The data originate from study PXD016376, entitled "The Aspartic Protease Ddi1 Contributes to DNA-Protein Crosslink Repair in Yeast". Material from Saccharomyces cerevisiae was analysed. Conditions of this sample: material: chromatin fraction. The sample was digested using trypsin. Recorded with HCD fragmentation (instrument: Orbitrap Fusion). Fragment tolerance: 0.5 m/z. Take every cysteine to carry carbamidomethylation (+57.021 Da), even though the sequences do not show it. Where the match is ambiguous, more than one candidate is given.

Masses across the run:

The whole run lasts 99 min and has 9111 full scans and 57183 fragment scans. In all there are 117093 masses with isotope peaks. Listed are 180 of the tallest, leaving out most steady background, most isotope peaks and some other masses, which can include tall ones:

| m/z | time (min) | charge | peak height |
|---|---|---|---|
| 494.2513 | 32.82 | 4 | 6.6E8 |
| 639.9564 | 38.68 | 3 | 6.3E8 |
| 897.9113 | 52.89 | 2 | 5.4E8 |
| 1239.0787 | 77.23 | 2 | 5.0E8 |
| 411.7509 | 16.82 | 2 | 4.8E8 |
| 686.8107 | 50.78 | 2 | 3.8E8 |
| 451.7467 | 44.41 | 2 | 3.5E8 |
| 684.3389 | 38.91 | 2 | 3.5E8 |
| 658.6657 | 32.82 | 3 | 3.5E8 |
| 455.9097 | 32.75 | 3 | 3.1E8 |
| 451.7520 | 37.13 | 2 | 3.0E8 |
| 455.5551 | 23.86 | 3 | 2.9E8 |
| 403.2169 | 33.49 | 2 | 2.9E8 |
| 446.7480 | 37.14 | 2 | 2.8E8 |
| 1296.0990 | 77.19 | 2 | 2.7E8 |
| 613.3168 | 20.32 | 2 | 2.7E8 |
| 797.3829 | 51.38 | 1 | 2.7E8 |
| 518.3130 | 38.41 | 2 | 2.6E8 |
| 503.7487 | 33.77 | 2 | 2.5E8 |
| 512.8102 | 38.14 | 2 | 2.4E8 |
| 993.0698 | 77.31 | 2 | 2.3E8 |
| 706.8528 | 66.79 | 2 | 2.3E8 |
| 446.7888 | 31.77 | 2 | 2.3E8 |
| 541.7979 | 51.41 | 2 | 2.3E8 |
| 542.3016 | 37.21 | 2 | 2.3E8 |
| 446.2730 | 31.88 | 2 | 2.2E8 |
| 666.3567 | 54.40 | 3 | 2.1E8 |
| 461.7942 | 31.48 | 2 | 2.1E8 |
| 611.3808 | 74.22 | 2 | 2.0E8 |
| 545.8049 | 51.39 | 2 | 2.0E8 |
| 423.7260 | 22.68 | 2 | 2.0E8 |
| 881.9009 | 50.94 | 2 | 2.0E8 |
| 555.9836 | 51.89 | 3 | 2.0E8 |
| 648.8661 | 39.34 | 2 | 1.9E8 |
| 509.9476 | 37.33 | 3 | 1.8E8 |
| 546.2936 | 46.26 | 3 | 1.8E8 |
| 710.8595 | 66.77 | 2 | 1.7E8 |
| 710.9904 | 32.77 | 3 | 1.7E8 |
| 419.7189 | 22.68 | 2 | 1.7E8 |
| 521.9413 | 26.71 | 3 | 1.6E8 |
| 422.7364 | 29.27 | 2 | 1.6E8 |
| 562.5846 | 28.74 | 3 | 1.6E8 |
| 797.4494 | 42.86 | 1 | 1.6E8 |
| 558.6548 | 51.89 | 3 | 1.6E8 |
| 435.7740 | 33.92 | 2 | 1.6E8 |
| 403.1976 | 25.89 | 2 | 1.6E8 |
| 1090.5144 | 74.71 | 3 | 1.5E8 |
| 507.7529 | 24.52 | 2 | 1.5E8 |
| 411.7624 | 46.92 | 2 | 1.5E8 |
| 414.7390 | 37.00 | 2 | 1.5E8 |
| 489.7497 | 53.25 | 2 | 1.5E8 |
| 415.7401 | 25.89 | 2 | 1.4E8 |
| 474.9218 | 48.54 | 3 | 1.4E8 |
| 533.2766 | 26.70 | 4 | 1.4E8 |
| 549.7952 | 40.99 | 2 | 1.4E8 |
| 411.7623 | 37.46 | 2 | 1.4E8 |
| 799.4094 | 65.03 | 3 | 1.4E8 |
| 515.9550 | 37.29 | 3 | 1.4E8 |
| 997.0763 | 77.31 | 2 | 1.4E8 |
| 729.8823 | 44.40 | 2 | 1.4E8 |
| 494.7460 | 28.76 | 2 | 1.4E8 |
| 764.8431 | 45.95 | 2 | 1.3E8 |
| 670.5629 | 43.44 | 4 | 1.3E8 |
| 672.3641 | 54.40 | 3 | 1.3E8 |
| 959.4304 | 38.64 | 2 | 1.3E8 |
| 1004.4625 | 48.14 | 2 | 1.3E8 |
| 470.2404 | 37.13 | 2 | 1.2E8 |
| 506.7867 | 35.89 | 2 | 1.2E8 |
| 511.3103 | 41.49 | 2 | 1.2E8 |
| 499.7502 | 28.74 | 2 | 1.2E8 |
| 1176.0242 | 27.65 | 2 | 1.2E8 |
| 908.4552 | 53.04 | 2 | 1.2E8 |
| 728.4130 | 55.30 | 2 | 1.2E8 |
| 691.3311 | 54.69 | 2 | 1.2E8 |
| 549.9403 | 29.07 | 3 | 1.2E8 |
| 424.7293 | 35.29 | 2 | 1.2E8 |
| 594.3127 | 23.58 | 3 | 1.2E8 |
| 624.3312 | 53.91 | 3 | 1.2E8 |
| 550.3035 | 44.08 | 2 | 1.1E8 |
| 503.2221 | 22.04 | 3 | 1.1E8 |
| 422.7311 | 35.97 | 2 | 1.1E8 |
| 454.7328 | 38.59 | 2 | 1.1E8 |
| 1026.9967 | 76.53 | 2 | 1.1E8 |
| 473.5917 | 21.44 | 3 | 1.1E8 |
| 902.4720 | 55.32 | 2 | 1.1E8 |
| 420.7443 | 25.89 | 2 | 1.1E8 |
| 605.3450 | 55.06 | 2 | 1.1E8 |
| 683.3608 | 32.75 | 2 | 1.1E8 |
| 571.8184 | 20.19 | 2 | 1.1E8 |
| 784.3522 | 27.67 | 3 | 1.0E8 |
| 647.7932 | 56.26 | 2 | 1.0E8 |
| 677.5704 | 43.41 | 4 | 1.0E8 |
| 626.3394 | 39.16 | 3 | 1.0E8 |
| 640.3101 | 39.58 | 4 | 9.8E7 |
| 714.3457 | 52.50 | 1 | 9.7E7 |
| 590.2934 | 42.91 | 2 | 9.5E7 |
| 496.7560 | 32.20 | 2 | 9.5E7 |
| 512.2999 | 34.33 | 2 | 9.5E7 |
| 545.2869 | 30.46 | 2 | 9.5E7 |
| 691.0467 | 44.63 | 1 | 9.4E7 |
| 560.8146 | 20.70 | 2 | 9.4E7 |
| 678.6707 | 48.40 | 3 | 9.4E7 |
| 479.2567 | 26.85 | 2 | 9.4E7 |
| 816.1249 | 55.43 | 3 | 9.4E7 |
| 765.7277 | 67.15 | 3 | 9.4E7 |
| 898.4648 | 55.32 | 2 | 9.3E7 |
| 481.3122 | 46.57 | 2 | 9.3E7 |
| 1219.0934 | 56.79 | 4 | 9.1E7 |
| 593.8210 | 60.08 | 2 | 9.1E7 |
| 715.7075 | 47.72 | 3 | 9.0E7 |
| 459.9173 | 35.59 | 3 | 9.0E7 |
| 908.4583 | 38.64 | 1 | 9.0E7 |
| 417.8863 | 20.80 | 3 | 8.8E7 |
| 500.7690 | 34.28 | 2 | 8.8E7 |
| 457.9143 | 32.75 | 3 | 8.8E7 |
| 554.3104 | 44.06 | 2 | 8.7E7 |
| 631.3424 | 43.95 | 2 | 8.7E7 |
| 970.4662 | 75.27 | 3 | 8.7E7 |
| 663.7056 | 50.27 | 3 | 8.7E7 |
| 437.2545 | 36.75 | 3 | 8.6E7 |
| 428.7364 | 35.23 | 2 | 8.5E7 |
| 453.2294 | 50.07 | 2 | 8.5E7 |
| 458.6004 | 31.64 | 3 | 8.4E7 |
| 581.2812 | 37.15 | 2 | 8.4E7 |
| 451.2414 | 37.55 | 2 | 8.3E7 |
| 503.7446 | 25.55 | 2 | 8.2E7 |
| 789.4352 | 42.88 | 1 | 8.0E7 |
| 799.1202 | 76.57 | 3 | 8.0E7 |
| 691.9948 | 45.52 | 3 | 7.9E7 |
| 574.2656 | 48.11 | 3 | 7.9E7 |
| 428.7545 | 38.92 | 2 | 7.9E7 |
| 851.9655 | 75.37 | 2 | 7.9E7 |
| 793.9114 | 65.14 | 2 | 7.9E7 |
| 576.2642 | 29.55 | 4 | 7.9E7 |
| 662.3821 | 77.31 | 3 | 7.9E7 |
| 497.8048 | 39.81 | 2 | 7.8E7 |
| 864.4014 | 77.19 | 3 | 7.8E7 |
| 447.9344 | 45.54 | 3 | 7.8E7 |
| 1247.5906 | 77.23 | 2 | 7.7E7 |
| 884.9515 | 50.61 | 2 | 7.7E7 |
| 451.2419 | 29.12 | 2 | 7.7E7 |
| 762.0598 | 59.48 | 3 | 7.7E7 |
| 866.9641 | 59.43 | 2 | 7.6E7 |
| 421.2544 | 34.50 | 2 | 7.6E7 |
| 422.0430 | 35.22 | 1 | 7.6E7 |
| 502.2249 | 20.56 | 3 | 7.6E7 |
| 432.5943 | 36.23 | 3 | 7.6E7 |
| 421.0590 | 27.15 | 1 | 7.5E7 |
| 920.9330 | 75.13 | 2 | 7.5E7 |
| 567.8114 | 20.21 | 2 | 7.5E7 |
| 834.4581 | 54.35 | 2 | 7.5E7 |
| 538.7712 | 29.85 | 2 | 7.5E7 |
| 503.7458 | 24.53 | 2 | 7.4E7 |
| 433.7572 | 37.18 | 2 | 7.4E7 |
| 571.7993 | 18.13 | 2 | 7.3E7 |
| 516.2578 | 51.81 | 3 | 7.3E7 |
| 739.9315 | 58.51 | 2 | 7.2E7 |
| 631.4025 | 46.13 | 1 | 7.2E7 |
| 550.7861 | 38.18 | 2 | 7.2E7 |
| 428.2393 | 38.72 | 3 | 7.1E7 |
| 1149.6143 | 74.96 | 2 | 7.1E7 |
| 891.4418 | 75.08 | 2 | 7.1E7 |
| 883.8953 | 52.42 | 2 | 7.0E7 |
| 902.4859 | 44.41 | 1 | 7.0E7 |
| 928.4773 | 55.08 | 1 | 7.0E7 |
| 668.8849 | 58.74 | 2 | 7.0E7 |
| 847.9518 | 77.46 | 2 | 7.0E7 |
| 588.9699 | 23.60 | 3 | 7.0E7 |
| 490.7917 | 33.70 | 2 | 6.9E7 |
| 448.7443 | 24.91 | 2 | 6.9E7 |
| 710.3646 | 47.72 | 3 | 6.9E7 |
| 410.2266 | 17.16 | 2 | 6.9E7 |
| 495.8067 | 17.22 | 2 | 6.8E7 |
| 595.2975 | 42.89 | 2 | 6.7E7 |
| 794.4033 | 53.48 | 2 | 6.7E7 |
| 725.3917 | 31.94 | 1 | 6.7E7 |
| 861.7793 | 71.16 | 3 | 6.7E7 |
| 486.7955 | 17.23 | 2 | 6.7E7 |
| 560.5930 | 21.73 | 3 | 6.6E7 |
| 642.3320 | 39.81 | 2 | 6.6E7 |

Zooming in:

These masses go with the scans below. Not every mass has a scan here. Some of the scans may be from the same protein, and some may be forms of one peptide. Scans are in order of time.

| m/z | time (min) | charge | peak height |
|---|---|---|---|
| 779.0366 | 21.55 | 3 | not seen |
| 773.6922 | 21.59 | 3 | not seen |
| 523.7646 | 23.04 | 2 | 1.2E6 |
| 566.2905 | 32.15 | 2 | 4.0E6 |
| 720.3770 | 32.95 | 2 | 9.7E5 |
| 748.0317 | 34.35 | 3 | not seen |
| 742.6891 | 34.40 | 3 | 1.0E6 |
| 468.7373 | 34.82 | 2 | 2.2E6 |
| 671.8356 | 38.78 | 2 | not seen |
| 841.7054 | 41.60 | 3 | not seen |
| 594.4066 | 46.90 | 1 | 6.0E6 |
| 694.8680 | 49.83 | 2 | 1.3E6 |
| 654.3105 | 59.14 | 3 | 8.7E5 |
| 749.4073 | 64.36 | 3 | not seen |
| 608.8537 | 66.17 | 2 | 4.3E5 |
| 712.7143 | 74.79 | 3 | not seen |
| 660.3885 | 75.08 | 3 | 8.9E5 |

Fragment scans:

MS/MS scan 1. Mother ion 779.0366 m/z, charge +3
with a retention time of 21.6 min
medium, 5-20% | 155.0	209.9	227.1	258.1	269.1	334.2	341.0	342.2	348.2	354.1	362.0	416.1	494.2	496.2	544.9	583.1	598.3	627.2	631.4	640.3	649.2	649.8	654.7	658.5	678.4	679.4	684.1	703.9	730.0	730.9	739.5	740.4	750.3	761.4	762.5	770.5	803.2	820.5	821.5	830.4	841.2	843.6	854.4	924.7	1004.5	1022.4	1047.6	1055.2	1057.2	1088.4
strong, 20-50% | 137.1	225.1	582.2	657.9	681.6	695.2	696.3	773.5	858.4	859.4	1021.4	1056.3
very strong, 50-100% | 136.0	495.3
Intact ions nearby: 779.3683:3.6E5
Potential peptides:
1. SHENNLYYPENTNQK(+8)PENK(+8): 99%
Annotated peaks: Y immonium at 136.0, y4 at 495.3, b7 at 858.4, y11++ at 657.9, b2 at 225.1, b6 at 695.2, b8 at 1021.4, b11++ at 681.6, b7 M+1 at 859.4, b6 M+1 at 696.3, b5 at 582.2, b8 M+1 at 1022.4, y12++ at 739.5, y2 at 269.1, b3 at 354.1, y4 M+1 at 496.2, b6++ at 348.2, y9++ at 544.9, b5 M+1 at 583.1, y5 at 631.4, y1 at 155.0

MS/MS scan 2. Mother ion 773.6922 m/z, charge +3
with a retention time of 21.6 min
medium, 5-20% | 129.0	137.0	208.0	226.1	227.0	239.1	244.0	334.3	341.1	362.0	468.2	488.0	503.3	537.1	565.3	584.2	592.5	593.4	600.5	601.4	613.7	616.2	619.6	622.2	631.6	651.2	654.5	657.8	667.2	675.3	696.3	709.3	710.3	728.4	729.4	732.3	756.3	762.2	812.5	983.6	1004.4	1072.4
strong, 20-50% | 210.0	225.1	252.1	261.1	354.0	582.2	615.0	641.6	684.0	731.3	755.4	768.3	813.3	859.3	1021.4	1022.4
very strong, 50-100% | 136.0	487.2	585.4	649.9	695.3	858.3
Against scan 1, the neutral mass is about 16.03 Da lighter. The peaks in common include scan 1's b2, b3, b5, b6, b7 and b8. Moved by the same mass, divided by the ion's charge: scan 1's y9++ to 537.1, y11++ to 649.9, y12++ to 731.3.
Potential peptides:
1. SHENNLYYPENTNQKPENK: 99%
Annotated peaks: Y immonium at 136.0, y11++ at 649.9, y4 at 487.2, b7 at 858.3, b6 at 695.3, b2 at 225.1, b8 at 1021.4, b5 at 582.2, y2 at 261.1, y13++ at 813.3, b8 M+1 at 1022.4, y12++ at 731.3, b3 at 354.0, b7 M+1 at 859.3, y10++ at 601.4, y9++ at 537.1, a6 at 667.2, b6 M+1 at 696.3, y1-H2O at 129.0, b4 at 468.2, y16++ at 983.6, y9 at 1072.4

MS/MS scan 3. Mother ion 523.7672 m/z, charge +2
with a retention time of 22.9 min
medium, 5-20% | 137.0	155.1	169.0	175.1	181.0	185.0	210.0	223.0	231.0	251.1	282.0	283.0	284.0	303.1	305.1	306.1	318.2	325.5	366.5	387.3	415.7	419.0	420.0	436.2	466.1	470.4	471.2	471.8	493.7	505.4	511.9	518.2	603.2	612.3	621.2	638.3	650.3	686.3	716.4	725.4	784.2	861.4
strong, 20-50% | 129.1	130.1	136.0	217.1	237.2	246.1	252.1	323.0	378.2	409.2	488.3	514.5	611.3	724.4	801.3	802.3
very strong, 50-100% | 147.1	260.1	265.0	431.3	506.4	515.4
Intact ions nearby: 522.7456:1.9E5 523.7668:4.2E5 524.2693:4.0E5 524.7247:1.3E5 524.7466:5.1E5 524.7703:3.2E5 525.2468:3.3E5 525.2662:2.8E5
Potential peptides:
1. ANHLSDYVK: 99%
Annotated peaks: y1 at 147.1, y7++ at 431.3, b7 at 801.3, y8++ at 488.3, y6 at 724.4, y5 at 611.3, b3 at 323.0, precursor-H2O++ at 514.5, y1-H2O at 129.1, Y immonium at 136.0, b7 M+1 at 802.3, y3 at 409.2, y2 at 246.1, y7 at 861.4, b3-NH3 at 306.1, b3-H2O at 305.1, b6 at 638.3, b4 at 436.2, b6-NH3 at 621.2, y5 M+1 at 612.3, y6 M+1 at 725.4, b2-NH3 at 169.0

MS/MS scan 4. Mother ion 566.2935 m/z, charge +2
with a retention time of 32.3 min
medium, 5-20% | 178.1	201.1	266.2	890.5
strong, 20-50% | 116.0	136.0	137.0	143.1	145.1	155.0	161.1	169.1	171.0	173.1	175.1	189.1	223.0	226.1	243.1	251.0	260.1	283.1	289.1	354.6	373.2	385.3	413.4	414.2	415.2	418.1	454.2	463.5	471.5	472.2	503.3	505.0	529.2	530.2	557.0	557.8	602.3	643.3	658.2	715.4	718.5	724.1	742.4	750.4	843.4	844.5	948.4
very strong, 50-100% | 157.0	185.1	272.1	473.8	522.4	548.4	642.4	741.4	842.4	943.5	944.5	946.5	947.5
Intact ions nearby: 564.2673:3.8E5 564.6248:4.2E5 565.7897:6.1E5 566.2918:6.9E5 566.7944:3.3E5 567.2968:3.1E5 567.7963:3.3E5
Potential peptides:
1. STTTVLDMQK(+8): 99%
Annotated peaks: y5 at 642.4, y7 at 842.4, y6 at 741.4, y8 at 943.5, b3-H2O at 272.1, b2 at 189.1, y4 at 529.2, y1-H2O at 137.0, b4-H2O at 373.2, a2 at 161.1, precursor-H2O++ at 557.0, y5 M+1 at 643.3, y3 at 414.2, y1 at 155.0, y6 M+1 at 742.4, b5-H2O or y8++ at 472.2, b2-H2O at 171.0, b7 at 718.5, y2 at 283.1, y7 M+1 at 843.4, y2-NH3 at 266.2

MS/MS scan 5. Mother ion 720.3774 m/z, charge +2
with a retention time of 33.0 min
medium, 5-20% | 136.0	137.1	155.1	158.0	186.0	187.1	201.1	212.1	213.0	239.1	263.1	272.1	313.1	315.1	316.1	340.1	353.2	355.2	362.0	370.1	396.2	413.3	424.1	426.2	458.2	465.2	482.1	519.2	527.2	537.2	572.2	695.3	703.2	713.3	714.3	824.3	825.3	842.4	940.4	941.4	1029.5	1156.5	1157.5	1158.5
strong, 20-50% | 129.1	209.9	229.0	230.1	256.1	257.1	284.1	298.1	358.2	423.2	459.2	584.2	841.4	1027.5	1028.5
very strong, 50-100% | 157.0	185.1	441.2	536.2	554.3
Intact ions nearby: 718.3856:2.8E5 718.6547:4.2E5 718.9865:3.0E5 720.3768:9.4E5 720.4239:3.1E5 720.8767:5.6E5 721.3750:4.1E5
Potential peptides:
1. AIVESVQEGGDVTK(+8): 99%
Annotated peaks: b2 at 185.1, a2 at 157.0, y10 at 1027.5, b3 at 284.1, y6 at 584.2, y8 at 841.4, y2 or a3 at 256.1, y7 at 713.3, y8-NH3 at 824.3, y8 M+1 at 842.4, y11 at 1156.5, y7-H2O at 695.3, y1 at 155.1, y1-H2O at 137.1, y3 at 355.2, b4 at 413.3, y5 at 527.2, y9 at 940.4

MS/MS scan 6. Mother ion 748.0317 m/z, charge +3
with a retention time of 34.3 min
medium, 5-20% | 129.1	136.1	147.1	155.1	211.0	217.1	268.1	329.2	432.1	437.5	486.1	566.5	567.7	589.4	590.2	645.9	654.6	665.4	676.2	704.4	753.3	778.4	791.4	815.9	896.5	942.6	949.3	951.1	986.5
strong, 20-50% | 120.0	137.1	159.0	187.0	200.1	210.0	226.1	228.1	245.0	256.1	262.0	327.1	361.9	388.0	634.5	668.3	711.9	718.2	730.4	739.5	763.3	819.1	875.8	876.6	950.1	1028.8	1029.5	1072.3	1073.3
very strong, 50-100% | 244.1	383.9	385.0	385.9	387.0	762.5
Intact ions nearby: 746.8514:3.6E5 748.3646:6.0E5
Potential peptides:
1. VSSAFNITDENSGESGGK(+8)GEIK(+8): 99%
Annotated peaks: y15++ at 762.5, y16++ at 819.1, y20++ at 1028.8, b2 at 187.0, a2 at 159.0, y21++ at 1072.3, y14++ at 711.9, y17++ at 875.8, b4-H2O at 327.1, b3-H2O at 256.1, F immonium at 120.0, y1-H2O at 137.1, y13++ at 654.6, y8 at 791.4, y7 at 704.4, y1 at 155.1, y2 at 268.1

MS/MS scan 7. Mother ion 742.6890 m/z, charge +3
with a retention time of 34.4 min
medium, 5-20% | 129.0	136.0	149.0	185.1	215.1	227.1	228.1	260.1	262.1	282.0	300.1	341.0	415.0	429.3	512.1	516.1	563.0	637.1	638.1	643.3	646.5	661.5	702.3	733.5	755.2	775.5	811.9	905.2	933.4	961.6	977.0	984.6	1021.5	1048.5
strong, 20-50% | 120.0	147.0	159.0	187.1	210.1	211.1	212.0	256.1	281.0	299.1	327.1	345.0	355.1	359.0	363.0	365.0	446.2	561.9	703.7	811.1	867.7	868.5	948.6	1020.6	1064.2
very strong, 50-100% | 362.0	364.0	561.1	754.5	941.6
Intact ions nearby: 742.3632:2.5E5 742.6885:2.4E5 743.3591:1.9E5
Against scan 6, this peptide measures about 16.03 Da lighter. The peaks in common include scan 6's b2. Moved by the same mass, divided by the ion's charge: that scan's y13++ to 646.5, y14++ to 703.7, y15++ to 754.5, y16++ to 811.1, y17++ to 867.7.
Potential peptides:
1. VSSAFNITDENSGESGGKGEIK: 99%
Annotated peaks: y15++ at 754.5, y18++ at 941.6, y16++ at 811.1, y14++ at 703.7, a2 at 159.0, y20++ at 1020.6, y17++ at 867.7, y21++ or b10 at 1064.2, b2 at 187.1, b4 at 345.0, b3-H2O at 256.1, y4 at 446.2, F immonium at 120.0, y1 at 147.0, y1-H2O at 129.0, y13++ at 646.5, y11 at 1048.5, y2 at 260.1, y19++ at 977.0

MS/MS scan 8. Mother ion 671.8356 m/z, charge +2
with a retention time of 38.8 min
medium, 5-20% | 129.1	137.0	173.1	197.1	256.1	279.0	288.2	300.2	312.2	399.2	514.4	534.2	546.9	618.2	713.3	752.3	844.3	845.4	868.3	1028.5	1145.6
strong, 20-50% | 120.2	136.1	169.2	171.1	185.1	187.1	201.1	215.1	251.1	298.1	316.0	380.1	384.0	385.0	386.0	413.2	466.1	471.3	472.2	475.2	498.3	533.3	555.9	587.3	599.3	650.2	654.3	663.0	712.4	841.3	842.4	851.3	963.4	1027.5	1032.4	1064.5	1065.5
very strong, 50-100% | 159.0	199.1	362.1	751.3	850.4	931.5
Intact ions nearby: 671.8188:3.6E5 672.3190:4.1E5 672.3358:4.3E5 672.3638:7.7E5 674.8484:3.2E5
Potential peptides:
1. VSEWELTNQAR(+10): 99%
Annotated peaks: W immonium at 159.0, y7 at 841.3, y5 at 599.3, y6 at 712.4, b2 at 187.1, b3-H2O at 298.1, y8 at 1027.5, y3 at 384.0, precursor-H2O++ at 663.0, b2-H2O at 169.2, y1 at 185.1, y7 M+1 at 842.4, b3 at 316.0, y4 at 498.3, y2 at 256.1, y5++ at 300.2, a3 at 288.2, y6 M+1 at 713.3, y8 M+1 at 1028.5, y8++ at 514.4

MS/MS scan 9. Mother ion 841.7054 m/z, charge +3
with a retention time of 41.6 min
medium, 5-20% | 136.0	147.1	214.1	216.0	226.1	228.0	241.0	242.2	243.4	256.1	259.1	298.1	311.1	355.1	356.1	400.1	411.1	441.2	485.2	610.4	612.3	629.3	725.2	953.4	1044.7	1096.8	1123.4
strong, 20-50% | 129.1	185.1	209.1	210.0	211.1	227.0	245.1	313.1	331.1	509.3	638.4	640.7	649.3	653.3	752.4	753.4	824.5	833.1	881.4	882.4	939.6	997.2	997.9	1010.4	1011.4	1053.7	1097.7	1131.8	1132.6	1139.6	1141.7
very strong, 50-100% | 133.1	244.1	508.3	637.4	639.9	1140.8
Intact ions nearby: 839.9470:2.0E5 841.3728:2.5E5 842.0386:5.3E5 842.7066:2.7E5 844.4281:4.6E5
Potential peptides:
1. DQSSIDNHATGEEEEEDEPLLR(+10): 99%
Annotated peaks: b2 at 244.1, y4 at 508.3, y5 at 637.4, y20++ at 1140.8, y1 at 185.1, y6 at 752.4, b2-NH3 at 227.0, y8 at 1010.4, y7 at 881.4, y5 M+1 at 638.4, y17++ at 997.2, b3 at 331.1, y4 M+1 at 509.3, b3-H2O at 313.1, y8 M+1 at 1011.4, y6 M+1 at 753.4, y16++ at 939.6, y18++ at 1053.7, y9 at 1139.6, y2 at 298.1, b2-H2O at 226.1, b4-H2O at 400.1, a2 at 216.0, y7++ at 441.2

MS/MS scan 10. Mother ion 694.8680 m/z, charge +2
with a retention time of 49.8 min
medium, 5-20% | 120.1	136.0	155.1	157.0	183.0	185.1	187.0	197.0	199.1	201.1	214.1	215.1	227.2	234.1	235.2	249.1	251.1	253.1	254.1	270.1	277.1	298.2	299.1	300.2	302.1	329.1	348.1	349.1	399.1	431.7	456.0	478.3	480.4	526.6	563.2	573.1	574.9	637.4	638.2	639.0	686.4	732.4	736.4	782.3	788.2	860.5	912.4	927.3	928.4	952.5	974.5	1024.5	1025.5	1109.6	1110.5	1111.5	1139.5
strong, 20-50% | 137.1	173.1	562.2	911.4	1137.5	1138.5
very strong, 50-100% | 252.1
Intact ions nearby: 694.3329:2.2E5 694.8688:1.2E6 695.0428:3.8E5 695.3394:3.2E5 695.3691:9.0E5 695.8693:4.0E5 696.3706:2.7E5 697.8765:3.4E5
Potential peptides:
1. VNDSLQAVPYFK(+8): 99%
Annotated peaks: y4 at 562.2, y1-H2O at 137.1, y4 M+1 at 563.2, Y immonium at 136.0, y1 at 155.1, y6 at 732.4, b2 at 214.1, y2 at 302.1, b3 at 329.1, F immonium at 120.1, y7 at 860.5, b4-NH3 at 399.1, b2-NH3 at 197.0

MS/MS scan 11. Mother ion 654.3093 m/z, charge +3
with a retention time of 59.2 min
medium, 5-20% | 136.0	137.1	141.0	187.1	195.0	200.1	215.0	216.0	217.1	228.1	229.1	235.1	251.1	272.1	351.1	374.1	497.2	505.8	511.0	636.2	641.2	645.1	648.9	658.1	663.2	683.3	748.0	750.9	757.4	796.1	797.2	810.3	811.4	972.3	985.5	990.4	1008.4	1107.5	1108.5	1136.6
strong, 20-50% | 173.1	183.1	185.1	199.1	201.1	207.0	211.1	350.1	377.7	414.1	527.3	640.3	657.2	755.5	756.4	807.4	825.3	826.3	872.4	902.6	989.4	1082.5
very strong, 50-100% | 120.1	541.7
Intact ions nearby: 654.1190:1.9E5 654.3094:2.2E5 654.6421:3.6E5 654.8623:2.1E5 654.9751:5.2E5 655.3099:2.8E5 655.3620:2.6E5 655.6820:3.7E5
Potential peptides:
1. GHSEMDPAFSFDILTQR(+10): 99%
Annotated peaks: F immonium at 120.1, b8 at 825.3, y3 at 414.1, y6 at 755.5, y5 at 640.3, b6 at 657.2, y4 at 527.3, y1 at 185.1, y8 at 989.4, b8 M+1 at 826.3, y7 at 902.6, b7++ at 377.7, y8 M+1 at 990.4, b6 M+1 at 658.1, y5 M+1 at 641.2, b2 at 195.0, b9 at 972.3, y9 at 1136.6

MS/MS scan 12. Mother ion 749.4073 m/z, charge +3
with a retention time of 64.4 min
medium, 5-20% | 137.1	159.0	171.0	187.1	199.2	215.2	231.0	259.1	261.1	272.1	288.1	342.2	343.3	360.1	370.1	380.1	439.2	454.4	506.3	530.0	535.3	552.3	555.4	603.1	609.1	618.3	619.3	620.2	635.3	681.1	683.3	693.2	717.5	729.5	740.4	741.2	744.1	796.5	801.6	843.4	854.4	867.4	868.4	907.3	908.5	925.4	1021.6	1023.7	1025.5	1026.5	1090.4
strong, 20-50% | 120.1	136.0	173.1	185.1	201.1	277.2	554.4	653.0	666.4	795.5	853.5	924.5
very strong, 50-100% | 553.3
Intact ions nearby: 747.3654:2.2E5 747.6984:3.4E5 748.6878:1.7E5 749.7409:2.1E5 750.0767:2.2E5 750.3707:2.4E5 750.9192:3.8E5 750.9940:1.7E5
Potential peptides:
1. SIAMLSHIPASLTEELPLASR(+10): 99%
Annotated peaks: y5 at 553.3, b8 at 853.5, a2 at 173.1, y5 M+1 at 554.4, y7 at 795.5, y6 at 666.4, y1 at 185.1, y8 at 924.5, b2 at 201.1, y5++ at 277.2, b8 M+1 at 854.4, y7 M+1 at 796.5, y9 at 1025.5, y2 or b3 at 272.1, b7 at 740.4, b14-H2O++ at 717.5, y5-H2O at 535.3, b10 at 1021.6, y4-NH3 at 439.2, y8 M+1 at 925.4, y19++ at 1023.7, y9 M+1 at 1026.5, b7 M+1 at 741.2

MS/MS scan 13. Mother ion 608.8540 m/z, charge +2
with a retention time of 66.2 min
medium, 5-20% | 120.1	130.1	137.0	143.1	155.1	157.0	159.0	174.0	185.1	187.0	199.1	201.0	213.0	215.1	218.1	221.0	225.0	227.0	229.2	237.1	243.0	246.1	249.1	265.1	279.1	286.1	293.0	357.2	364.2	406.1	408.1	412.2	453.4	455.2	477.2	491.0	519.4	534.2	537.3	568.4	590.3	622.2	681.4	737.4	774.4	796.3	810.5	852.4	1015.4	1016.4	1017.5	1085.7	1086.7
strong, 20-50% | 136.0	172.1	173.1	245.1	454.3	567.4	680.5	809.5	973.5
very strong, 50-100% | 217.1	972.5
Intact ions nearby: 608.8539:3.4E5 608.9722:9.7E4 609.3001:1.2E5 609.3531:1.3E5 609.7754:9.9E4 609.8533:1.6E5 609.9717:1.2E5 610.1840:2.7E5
Potential peptides:
1. MLYELIGLVR(+10): 99%
Annotated peaks: a2 at 217.1, y8 at 972.5, y8 M+1 at 973.5, y7 at 809.5, y4 at 454.3, b2 at 245.1, y5 at 567.4, Y immonium at 136.0, y6 at 680.5, y7 M+1 at 810.5, y1 at 185.1, y6 M+1 at 681.4, b3 at 408.1, y9 at 1085.7, y5 M+1 at 568.4, y4 M+1 at 455.2, y9 M+1 at 1086.7, b4 at 537.3

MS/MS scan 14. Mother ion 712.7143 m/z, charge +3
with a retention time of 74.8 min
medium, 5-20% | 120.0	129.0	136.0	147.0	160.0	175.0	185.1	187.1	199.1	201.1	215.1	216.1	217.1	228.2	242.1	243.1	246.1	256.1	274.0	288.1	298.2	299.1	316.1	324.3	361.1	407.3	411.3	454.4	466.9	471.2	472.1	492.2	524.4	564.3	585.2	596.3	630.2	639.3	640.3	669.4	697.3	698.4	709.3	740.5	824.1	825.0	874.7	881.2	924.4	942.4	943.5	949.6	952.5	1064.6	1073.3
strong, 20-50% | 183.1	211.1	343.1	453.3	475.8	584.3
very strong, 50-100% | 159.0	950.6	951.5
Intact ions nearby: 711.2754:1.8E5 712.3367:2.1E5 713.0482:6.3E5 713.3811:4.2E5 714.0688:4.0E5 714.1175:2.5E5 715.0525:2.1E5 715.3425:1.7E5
Potential peptides:
1. SSWEPLLEMIPITFHLSK(+8): 99%
Annotated peaks: y8 at 950.6, W immonium at 159.0, y8 M+1 at 951.5, y8++ at 475.8, b3-H2O at 343.1, y6 at 740.5, y14++ at 824.1, F immonium at 120.0, b8 at 942.4, b3 at 361.1, a2 at 147.0, b8 M+1 at 943.5, y4 at 492.2, y2 at 242.1, b2 at 175.0, b9 at 1073.3, y5 at 639.3, b8-H2O at 924.4

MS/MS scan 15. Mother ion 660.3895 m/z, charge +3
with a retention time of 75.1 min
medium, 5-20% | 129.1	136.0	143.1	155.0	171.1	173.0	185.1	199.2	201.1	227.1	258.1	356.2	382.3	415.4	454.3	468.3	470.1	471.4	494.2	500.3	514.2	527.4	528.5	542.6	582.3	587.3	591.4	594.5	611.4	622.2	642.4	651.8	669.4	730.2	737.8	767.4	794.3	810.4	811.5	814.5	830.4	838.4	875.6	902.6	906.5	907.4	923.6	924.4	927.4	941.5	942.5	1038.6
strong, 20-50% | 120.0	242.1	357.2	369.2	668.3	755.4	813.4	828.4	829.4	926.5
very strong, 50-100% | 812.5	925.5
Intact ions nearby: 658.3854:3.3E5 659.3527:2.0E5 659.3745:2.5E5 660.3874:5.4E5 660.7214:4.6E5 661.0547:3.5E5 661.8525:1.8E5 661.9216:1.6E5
Potential peptides:
1. IQLSSLADLILGSPTTTIK(+8): 99%
Annotated peaks: y8 at 812.5, y9 at 925.5, b8 at 828.4, y8 M+1 at 813.4, y3 at 369.2, y6 at 668.3, b2 at 242.1, y9 M+1 at 926.5, y7 or b15++ at 755.4, b8 M+1 at 829.4, b9++ at 471.4, b9 at 941.5, y3++ at 185.1, y1 at 155.0, y10 at 1038.6, b6 at 642.4, y4 at 470.1

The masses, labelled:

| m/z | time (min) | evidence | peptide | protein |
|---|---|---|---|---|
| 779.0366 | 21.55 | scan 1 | SHENNLYYPENTNQK(+8)PENK(+8) | VPS13 |
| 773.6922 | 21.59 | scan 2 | SHENNLYYPENTNQKPENK | VPS13 |
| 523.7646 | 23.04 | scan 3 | ANHLSDYVK | BCP1 |
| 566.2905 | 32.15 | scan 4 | STTTVLDMQK(+8) | VPS13 |
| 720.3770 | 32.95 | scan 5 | AIVESVQEGGDVTK(+8) | VPS13 |
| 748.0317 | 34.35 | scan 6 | VSSAFNITDENSGESGGK(+8)GEIK(+8) | VPS13 |
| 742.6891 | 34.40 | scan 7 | VSSAFNITDENSGESGGKGEIK | VPS13 |
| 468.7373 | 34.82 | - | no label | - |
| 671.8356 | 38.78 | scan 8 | VSEWELTNQAR(+10) | VPS13 |
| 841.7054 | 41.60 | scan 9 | DQSSIDNHATGEEEEEDEPLLR(+10) | VPS13 |
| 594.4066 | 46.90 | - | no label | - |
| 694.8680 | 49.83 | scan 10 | VNDSLQAVPYFK(+8) | VPS13 |
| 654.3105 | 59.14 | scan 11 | GHSEMDPAFSFDILTQR(+10) | VPS13 |
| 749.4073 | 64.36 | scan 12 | SIAMLSHIPASLTEELPLASR(+10) | VPS13 |
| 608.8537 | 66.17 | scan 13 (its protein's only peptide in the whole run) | MLYELIGLVR(+10) | MRP17 (rests on one peptide) |
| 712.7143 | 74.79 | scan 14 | SSWEPLLEMIPITFHLSK(+8) | VPS13 |
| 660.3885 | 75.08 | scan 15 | IQLSSLADLILGSPTTTIK(+8) | BCP1 |

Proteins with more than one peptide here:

- Scans 1, 2, 4, 5, 6, 7, 8, 9, 10, 11, 12 and 14: 10 peptides of Intermembrane lipid transfer protein VPS13 (VPS13, Q07878). These scans cover residues 114-124, 586-607, 1340-1361, 1530-1562, 1801-1835, 1845-1865, 2672-2683 and 3001-3010 of its 3144 residues.
- Scans 3 and 15: 2 peptides of Protein BCP1 (BCP1, Q06338). These scans cover residues 83-101 and 120-128 of its 283 residues.